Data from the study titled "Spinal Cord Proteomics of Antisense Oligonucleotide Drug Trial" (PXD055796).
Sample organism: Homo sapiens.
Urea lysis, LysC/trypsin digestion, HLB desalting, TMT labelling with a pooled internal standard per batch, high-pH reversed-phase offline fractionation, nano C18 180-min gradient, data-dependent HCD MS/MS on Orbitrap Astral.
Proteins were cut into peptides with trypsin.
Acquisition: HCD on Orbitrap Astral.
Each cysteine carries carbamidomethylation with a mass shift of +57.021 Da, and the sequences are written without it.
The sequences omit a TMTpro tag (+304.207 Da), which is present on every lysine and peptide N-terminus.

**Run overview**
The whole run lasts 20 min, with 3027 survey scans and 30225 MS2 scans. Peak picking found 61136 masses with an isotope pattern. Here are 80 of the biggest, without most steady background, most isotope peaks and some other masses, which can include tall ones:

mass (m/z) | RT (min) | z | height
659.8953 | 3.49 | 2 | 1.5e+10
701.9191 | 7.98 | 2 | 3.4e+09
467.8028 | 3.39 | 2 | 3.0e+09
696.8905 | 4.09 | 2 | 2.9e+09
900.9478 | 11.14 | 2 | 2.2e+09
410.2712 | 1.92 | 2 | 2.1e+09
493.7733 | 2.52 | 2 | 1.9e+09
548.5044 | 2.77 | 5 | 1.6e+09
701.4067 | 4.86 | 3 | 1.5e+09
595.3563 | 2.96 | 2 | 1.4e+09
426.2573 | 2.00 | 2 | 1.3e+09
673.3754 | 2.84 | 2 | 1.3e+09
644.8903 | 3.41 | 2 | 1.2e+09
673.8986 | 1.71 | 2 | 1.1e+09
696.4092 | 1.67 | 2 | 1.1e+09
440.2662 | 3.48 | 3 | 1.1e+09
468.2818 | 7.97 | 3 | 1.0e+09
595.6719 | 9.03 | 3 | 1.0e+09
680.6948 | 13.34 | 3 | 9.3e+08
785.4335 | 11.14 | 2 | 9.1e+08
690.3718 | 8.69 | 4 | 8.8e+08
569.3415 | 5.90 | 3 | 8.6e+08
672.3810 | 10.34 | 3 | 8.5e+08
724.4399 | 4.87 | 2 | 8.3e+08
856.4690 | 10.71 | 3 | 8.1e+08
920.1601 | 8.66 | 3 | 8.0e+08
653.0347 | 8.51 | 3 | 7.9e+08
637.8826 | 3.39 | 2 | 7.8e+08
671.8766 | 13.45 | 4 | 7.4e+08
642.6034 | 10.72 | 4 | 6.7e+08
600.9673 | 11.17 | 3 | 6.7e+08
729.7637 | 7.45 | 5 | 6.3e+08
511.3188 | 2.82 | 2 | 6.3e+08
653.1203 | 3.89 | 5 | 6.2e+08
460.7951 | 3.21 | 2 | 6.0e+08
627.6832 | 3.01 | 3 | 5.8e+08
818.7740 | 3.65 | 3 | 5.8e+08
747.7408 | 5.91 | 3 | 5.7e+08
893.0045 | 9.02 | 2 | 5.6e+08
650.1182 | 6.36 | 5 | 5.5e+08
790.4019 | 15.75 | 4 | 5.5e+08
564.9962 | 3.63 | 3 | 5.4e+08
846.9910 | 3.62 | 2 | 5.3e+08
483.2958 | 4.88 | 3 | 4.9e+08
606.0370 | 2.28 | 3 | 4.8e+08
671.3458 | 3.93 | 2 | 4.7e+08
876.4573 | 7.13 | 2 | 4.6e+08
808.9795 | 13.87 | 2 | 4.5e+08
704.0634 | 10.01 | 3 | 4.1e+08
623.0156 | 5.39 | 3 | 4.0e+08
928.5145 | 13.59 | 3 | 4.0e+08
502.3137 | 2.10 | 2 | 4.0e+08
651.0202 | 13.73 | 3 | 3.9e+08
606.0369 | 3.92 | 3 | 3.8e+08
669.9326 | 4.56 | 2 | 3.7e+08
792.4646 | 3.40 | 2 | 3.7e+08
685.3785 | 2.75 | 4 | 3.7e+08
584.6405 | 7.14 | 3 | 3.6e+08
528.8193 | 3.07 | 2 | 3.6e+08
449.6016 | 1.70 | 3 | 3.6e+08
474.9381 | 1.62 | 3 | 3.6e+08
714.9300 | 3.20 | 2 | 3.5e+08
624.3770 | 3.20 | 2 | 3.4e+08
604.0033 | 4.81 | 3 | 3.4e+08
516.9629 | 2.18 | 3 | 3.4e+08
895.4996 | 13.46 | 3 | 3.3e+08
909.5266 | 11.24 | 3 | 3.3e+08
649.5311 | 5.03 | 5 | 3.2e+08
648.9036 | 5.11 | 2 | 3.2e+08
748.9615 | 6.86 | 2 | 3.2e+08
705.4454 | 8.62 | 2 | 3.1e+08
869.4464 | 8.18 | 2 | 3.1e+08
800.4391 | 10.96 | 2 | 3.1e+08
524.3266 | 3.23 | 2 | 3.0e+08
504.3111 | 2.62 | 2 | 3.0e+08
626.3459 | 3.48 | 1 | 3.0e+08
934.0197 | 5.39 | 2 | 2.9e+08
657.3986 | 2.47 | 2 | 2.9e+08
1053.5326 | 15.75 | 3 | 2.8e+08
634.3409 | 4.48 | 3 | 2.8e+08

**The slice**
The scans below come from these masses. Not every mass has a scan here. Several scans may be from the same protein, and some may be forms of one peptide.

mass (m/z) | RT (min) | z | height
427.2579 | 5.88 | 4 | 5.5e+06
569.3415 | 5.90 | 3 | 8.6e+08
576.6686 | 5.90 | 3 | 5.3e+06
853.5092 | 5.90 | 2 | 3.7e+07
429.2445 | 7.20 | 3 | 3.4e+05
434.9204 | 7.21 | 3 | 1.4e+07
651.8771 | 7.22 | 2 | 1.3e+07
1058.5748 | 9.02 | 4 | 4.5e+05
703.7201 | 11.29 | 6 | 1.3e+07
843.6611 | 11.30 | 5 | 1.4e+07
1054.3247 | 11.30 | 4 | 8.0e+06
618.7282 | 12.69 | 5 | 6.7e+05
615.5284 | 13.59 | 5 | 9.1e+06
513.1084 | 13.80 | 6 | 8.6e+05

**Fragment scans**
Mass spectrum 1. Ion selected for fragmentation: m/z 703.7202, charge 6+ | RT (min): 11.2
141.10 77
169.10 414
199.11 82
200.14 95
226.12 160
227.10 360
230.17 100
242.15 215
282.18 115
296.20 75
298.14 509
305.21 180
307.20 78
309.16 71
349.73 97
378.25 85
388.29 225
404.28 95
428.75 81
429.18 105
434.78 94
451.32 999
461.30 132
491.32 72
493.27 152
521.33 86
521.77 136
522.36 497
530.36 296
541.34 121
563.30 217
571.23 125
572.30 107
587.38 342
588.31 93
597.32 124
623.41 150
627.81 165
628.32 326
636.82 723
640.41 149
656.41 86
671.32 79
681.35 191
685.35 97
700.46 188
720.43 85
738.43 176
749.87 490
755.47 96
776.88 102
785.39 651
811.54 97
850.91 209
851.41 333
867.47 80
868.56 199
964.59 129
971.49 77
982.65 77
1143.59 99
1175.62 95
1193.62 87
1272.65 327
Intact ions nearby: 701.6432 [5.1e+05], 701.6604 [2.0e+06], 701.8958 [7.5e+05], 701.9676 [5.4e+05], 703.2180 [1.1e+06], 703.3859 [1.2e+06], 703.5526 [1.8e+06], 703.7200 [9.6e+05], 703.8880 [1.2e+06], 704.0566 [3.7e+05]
Fragment assignments: 451.32 -> y1, 522.36 -> y2, 623.41 -> y3, 738.43 -> y4, 867.47 -> y5, 1193.62 -> y9, 597.32 -> y9^2+, 404.28 -> b1, 541.34 -> b2, 640.41 -> b3, 428.75 -> b5^2+, 493.27 -> b6^2+, 521.77 -> b7^2+, 1143.59 -> b8, 572.30 -> b8^2+, 1272.65 -> b9, 636.82 -> b9^2+, 685.35 -> b10^2+, 749.87 -> b11^2+, 785.39 -> b12^2+, 850.91 -> b13^2+, 971.49 -> b15^2+, 1175.62 -> y9-H2O, 588.31 -> y9-H2O^2+, 563.30 -> b8-H2O^2+, 627.81 -> b9-H2O^2+, 141.10 -> internal-PA-CO, 169.10 -> internal-PA, 199.11 -> internal-EP-CO, 226.12 -> internal-PAG, 227.10 -> internal-EP, 242.15 -> internal-LQ, 282.18 -> internal-PAL, 298.14 -> internal-PEA, 429.18 -> internal-PEAM, 530.36 -> internal-PK, 571.23 -> internal-PAGTED, 587.38 -> internal-GPK, 700.46 -> internal-LGPK, 811.54 -> internal-PKPAL, 305.21 -> intact tag, 628.32 -> b9-H2O^2+ 13C, 851.41 -> b13^2+ 13C
Possible peptides:
* VHVSEEGTEPEAMLQVLGPKPALPAGTEDTAK via the M+3 peak	firm

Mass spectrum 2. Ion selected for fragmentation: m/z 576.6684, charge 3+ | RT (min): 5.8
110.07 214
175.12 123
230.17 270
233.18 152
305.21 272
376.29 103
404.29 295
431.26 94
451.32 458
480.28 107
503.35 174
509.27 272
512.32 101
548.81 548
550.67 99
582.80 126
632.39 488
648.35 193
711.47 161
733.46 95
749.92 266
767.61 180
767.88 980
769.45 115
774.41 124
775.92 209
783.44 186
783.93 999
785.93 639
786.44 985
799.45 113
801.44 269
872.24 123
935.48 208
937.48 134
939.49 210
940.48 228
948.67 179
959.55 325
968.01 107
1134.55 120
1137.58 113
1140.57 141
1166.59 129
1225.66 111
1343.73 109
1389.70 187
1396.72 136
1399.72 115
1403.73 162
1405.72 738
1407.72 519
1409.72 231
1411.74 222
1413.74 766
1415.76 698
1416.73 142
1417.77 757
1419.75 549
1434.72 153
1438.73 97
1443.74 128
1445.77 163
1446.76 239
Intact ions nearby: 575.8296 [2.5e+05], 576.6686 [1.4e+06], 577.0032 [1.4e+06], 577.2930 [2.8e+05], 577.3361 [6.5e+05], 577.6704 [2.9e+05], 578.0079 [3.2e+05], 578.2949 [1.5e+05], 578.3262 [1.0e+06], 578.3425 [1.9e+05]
Fragment assignments: 451.32 -> y1, 711.47 -> y3, 959.55 -> y5, 480.28 -> y5^2+, 548.81 -> y6^2+, 1225.66 -> y7, 404.29 -> b1, 503.35 -> b2, 632.39 -> b3, 769.45 -> b4, 509.27 -> b6^2+, 582.80 -> b7^2+, 376.29 -> a1, 110.07 -> H immonium, 305.21 -> intact tag
Possible peptides:
* VVEHPEFLK + a sodium ion in place of a proton (+21.982 Da) (site open)	good

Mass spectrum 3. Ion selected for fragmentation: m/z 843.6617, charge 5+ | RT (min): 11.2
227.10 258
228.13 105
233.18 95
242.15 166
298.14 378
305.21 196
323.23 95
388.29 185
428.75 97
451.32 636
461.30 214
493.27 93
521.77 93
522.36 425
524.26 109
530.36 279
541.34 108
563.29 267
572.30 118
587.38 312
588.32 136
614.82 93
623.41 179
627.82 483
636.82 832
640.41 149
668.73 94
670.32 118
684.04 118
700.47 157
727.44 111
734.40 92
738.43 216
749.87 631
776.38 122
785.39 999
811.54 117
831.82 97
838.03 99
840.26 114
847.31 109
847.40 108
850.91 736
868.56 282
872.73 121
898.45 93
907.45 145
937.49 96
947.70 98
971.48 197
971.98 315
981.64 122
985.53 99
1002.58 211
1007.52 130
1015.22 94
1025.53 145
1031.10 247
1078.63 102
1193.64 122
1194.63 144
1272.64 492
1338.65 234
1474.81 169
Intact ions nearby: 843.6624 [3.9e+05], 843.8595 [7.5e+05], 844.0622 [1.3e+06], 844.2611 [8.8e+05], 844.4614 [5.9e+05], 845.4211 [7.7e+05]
Fragment assignments: 451.32 -> y1, 522.36 -> y2, 623.41 -> y3, 738.43 -> y4, 1025.53 -> y7, 1193.64 -> y9, 1474.81 -> y12, 1002.58 -> y14^2+, 668.73 -> y14^3+, 1031.10 -> y15^2+, 541.34 -> b2, 640.41 -> b3, 727.44 -> b4, 428.75 -> b5^2+, 985.53 -> b6, 493.27 -> b6^2+, 521.77 -> b7^2+, 572.30 -> b8^2+, 1272.64 -> b9, 636.82 -> b9^2+, 749.87 -> b11^2+, 785.39 -> b12^2+, 850.91 -> b13^2+, 907.45 -> b14^2+, 971.48 -> b15^2+, 1007.52 -> y7-H2O, 588.32 -> y9-H2O^2+, 1078.63 -> y16-H2O^2+, 563.29 -> b8-H2O^2+, 627.82 -> b9-H2O^2+, 776.38 -> b12-H2O^2+, 898.45 -> b14-H2O^2+, 840.26 -> parent-NH3^5+, 227.10 -> internal-EP, 228.13 -> internal-QV, 242.15 -> internal-LQ, 298.14 -> internal-PEA, 530.36 -> internal-PK, 587.38 -> internal-GPK, 670.32 -> internal-PEAMLQ, 700.47 -> internal-LGPK, 811.54 -> internal-PKPAL, 305.21 -> intact tag, 971.98 -> b15^2+ 13C, 1194.63 -> y9 13C
Possible peptides:
* VHVSEEGTEPEAMLQVLGPKPALPAGTEDTAK	firm

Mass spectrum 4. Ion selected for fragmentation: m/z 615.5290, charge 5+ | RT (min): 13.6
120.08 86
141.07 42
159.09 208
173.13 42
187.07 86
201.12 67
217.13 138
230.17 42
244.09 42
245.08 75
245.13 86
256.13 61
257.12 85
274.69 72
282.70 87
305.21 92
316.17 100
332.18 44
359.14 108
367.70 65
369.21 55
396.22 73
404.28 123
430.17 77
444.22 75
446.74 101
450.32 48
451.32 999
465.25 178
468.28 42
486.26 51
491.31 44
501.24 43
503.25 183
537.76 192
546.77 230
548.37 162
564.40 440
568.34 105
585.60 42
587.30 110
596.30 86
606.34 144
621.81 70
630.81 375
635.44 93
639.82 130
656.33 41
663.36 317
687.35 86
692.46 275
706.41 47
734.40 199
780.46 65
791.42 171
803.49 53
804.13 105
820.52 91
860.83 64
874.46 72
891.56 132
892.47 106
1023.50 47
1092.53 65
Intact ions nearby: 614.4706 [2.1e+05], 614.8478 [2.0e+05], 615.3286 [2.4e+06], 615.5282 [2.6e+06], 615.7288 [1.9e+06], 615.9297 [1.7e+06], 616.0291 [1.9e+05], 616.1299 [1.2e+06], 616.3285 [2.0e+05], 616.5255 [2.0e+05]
Fragment assignments: 451.32 -> y1, 564.40 -> y2, 282.70 -> y2^2+, 635.44 -> y3, 692.46 -> y4, 820.52 -> y5, 891.56 -> y6, 568.34 -> y8^2+, 404.28 -> b1, 491.31 -> b2, 606.34 -> b3, 663.36 -> b4, 734.40 -> b5, 791.42 -> b6, 892.47 -> b7, 1023.50 -> b8, 803.49 -> y5-NH3, 874.46 -> b7-H2O, 1092.53 -> b9-H2O, 706.41 -> a5, 173.13 -> internal-SL-CO, 187.07 -> internal-AD, 201.12 -> internal-SL, 217.13 -> internal-PF-CO, 244.09 -> internal-EN, 245.08 -> internal-DE, 245.13 -> internal-PF, 257.12 -> internal-AQG, 316.17 -> internal-PFA, 444.22 -> internal-PFAQ, 501.24 -> internal-PFAQG, 120.08 -> F immonium, 305.21 -> intact tag
Possible peptides:
* VSN[Deamidated]GAGTMSVSLVADENPFAQGALK via the M+1 peak	good

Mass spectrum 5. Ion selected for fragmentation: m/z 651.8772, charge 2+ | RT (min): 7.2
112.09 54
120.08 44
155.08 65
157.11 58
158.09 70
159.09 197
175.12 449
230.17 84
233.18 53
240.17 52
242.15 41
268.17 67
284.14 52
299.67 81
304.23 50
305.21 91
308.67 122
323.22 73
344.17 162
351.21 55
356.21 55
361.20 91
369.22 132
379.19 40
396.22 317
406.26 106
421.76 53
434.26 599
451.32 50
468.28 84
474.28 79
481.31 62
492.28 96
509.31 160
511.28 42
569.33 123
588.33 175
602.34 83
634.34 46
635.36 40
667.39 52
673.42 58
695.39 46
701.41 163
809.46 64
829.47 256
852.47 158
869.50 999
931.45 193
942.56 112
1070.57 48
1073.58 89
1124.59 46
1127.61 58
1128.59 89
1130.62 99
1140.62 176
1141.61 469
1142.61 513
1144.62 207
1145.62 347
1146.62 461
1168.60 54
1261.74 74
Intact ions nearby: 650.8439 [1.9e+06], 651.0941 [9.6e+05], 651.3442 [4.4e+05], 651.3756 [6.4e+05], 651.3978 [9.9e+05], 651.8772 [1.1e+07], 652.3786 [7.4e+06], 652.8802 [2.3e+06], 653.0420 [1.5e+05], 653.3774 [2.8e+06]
Fragment assignments: 175.12 -> y1, 361.20 -> y2, 474.28 -> y3, 602.34 -> y4, 869.50 -> y7, 434.26 -> b1, 588.33 -> b3, 701.41 -> b4, 829.47 -> b5, 942.56 -> b6, 158.09 -> y1-NH3, 344.17 -> y2-NH3, 852.47 -> y7-NH3, 406.26 -> a1, 673.42 -> a4, 155.08 -> internal-PG, 242.15 -> internal-LQ, 268.17 -> internal-PGL, 396.22 -> internal-PGLQ, 509.31 -> internal-PGLQI, 695.39 -> internal-PGLQIW, 112.09 -> R-NH3 immonium, 159.09 -> W immonium, 305.21 -> intact tag
Possible peptides:
* EPGLQIWR	firm

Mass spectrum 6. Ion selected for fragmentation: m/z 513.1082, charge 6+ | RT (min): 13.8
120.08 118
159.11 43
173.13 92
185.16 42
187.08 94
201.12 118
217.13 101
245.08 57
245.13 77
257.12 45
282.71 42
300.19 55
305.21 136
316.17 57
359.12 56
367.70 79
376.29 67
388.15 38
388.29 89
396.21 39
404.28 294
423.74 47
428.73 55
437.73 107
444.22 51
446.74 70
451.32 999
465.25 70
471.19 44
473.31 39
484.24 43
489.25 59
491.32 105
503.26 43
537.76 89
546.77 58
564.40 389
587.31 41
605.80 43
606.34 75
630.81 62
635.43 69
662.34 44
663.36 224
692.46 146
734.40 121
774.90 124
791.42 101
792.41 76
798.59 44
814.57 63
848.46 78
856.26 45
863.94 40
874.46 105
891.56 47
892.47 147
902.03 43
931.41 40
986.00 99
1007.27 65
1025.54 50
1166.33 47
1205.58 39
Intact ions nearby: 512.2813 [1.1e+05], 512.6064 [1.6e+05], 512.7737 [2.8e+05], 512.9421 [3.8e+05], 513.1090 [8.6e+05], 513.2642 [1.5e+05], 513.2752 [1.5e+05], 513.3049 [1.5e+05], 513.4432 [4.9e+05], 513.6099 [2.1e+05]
Fragment assignments: 451.32 -> y1, 564.40 -> y2, 282.71 -> y2^2+, 635.43 -> y3, 692.46 -> y4, 891.56 -> y6, 404.28 -> b1, 491.32 -> b2, 606.34 -> b3, 663.36 -> b4, 734.40 -> b5, 791.42 -> b6, 892.47 -> b7, 473.31 -> b2-H2O, 874.46 -> b7-H2O, 376.29 -> a1, 173.13 -> internal-SL-CO, 201.12 -> internal-SL, 217.13 -> internal-PF-CO, 245.08 -> internal-DE, 245.13 -> internal-PF, 257.12 -> internal-AQG, 300.19 -> internal-VSL, 316.17 -> internal-PFA, 359.12 -> internal-DEN, 444.22 -> internal-PFAQ, 120.08 -> F immonium, 305.21 -> intact tag
Possible peptides:
* VSN[Deamidated]GAGTMSVSLVADENPFAQGALK via the M+1 peak	fair

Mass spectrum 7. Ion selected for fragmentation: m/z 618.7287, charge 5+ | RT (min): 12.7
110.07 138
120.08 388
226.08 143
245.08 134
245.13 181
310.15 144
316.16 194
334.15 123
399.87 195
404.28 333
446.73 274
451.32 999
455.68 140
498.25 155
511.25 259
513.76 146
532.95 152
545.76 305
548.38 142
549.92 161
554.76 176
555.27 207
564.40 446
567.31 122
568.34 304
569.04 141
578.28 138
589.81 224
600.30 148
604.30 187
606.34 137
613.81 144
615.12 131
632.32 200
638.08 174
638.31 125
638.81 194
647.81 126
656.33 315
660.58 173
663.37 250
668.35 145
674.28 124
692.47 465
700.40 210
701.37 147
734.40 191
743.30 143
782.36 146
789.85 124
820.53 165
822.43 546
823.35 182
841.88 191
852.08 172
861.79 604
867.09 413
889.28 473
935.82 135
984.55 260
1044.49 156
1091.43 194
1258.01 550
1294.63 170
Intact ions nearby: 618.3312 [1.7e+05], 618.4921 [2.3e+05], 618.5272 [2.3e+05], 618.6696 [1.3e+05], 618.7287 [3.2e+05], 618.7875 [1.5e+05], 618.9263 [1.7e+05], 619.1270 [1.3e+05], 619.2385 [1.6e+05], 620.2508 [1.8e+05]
Fragment assignments: 451.32 -> y1, 564.40 -> y2, 692.47 -> y4, 820.53 -> y5, 568.34 -> y8^2+, 404.28 -> b1, 606.34 -> b3, 663.37 -> b4, 734.40 -> b5, 1294.63 -> b11-H2O, 615.12 -> parent-NH3^5+, 120.08 -> F immonium
Possible peptides:
* VSN[Deamidated]GAGTM[Oxidation]SVSLVADENPFAQGALK via the M+1 peak	fair

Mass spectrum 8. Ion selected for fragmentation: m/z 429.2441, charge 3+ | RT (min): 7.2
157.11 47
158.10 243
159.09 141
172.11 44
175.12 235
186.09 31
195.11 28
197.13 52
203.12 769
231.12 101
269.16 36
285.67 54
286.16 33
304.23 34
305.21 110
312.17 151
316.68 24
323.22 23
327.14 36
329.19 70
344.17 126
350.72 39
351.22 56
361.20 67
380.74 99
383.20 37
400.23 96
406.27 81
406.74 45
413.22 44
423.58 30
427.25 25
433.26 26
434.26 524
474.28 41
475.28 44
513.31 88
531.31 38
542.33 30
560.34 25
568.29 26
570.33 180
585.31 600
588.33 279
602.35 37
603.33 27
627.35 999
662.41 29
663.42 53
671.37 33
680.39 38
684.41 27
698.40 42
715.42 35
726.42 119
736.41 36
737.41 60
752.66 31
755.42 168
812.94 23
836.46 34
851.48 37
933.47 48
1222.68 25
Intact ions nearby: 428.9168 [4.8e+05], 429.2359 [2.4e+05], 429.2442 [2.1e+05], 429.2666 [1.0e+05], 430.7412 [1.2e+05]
Relative to scan 5, the neutral mass is about 17.03 Da lighter. Recurring here: that scan's b1, b3, y1, y2 and y3. Shifted by that mass: that scan's y4 to 585.31.
Fragment assignments: 175.12 -> y1, 361.20 -> y2, 474.28 -> y3, 585.31 -> y4, 698.40 -> y5, 755.42 -> y6, 434.26 -> b1, 531.31 -> b2, 588.33 -> b3, 157.11 -> y1-H2O, 344.17 -> y2-NH3, 568.29 -> y4-NH3, 570.33 -> b3-H2O, 406.27 -> a1, 560.34 -> a3, 159.09 -> W immonium, 305.21 -> intact tag
Possible peptides:
* EPGLQ[Ammonia-loss]IWR	fair

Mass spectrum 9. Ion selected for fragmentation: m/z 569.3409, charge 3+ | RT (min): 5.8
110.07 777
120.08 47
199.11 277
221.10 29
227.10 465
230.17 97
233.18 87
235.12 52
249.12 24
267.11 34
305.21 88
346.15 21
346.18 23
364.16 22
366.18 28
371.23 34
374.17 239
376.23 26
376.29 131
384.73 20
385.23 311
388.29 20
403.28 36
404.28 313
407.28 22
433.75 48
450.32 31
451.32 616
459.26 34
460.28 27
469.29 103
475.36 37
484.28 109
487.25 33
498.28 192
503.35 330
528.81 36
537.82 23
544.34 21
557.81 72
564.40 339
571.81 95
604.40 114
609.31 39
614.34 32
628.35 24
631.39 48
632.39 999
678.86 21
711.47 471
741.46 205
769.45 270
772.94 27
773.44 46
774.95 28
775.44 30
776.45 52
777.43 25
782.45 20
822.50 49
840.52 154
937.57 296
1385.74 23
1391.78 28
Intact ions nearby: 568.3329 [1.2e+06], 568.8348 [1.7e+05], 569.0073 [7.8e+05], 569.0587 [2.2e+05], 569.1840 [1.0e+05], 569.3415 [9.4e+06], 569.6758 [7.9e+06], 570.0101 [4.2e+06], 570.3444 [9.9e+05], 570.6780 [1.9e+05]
Against scan 2, the neutral mass is about 21.98 Da lighter. Shared peaks include scan 2's b1, b2, b3, b4, y1 and y3. Shifted by that mass, divided by the ion's charge: that scan's b6^2+ to 498.28, b7^2+ to 571.81, y5 to 937.57, y5^2+ to 469.29, y6^2+ to 537.82.
Fragment assignments: 451.32 -> y1, 564.40 -> y2, 711.47 -> y3, 840.52 -> y4, 937.57 -> y5, 469.29 -> y5^2+, 537.82 -> y6^2+, 404.28 -> b1, 503.35 -> b2, 632.39 -> b3, 769.45 -> b4, 385.23 -> b4^2+, 433.75 -> b5^2+, 498.28 -> b6^2+, 571.81 -> b7^2+, 628.35 -> b8^2+, 822.50 -> y4-H2O, 460.28 -> y5-H2O^2+, 528.81 -> y6-H2O^2+, 376.23 -> b4-H2O^2+, 376.29 -> a1, 475.36 -> a2, 604.40 -> a3, 741.46 -> a4, 199.11 -> internal-PE-CO, 227.10 -> internal-PE, 235.12 -> internal-HP, 267.11 -> internal-EH, 346.15 -> internal-EHP-H2O, 364.16 -> internal-EHP, 366.18 -> internal-VEH, 374.17 -> internal-PEF, 487.25 -> internal-PEFL, 110.07 -> H immonium, 120.08 -> F immonium, 305.21 -> intact tag
Possible peptides:
* VVEHPEFLK	firm

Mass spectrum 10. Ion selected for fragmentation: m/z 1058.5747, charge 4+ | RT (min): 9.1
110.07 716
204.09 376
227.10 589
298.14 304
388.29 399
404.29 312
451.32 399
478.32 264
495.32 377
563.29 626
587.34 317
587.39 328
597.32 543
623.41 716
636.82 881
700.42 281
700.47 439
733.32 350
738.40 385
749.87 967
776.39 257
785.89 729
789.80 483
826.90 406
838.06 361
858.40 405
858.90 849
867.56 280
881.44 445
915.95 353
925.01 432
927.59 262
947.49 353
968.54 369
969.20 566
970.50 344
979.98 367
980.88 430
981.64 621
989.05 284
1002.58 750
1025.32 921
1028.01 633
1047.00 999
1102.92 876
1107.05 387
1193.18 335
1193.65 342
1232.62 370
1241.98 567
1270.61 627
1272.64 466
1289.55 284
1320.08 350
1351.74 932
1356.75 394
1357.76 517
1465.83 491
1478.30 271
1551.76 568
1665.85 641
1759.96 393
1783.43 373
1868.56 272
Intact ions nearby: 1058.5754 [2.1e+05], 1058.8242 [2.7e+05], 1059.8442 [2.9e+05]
Fragment assignments: 451.32 -> y1, 623.41 -> y3, 968.54 -> y6, 1193.65 -> y9, 597.32 -> y9^2+, 1002.58 -> y14^2+, 404.29 -> b1, 1272.64 -> b9, 636.82 -> b9^2+, 749.87 -> b11^2+, 858.90 -> b13^2+, 1357.76 -> y21-H2O^2+, 563.29 -> b8-H2O^2+, 1551.76 -> b12-H2O, 776.39 -> b12-H2O^2+, 298.14 -> internal-PEA, 110.07 -> H immonium
Possible peptides:
* VHVSEEGTEPEAM[Oxidation]LQVLGPKPALPAGTEDTAK via the M+1 peak	good

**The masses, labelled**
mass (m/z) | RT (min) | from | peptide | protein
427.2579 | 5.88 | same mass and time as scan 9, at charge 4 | VVEHPEFLK | GSN
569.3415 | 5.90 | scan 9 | VVEHPEFLK | GSN
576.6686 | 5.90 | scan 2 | VVEHPEFLK with a sodium ion in place of a proton (+21.982 Da); the site is not settled | GSN
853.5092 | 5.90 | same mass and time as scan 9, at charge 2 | VVEHPEFLK | GSN
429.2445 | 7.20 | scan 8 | EPGLQ[Ammonia-loss]IWR (uncertain) | GSN, if the peptide is right
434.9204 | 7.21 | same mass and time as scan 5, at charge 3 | EPGLQIWR | GSN
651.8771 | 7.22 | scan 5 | EPGLQIWR | GSN
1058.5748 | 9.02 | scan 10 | VHVSEEGTEPEAM[Oxidation]LQVLGPKPALPAGTEDTAK via the M+1 peak | GSN
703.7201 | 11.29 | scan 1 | VHVSEEGTEPEAMLQVLGPKPALPAGTEDTAK via the M+3 peak | GSN
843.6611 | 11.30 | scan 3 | VHVSEEGTEPEAMLQVLGPKPALPAGTEDTAK | GSN
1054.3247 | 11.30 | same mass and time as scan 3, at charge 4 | VHVSEEGTEPEAMLQVLGPKPALPAGTEDTAK | GSN
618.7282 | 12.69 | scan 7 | VSN[Deamidated]GAGTM[Oxidation]SVSLVADENPFAQGALK via the M+1 peak (uncertain) | GSN, if the peptide is right
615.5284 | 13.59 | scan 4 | VSN[Deamidated]GAGTMSVSLVADENPFAQGALK via the M+1 peak | GSN
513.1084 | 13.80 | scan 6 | VSN[Deamidated]GAGTMSVSLVADENPFAQGALK via the M+1 peak (uncertain) | GSN, if the peptide is right

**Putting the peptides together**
- Scans 1, 2, 3, 4, 5, 9 and 10: 4 peptides of Gelsolin (GSN, P06396). These scans cover residues 53-61, 65-72, 258-289 and 303-327 of its 782 residues. Scans 6, 7 and 8 may belong here too.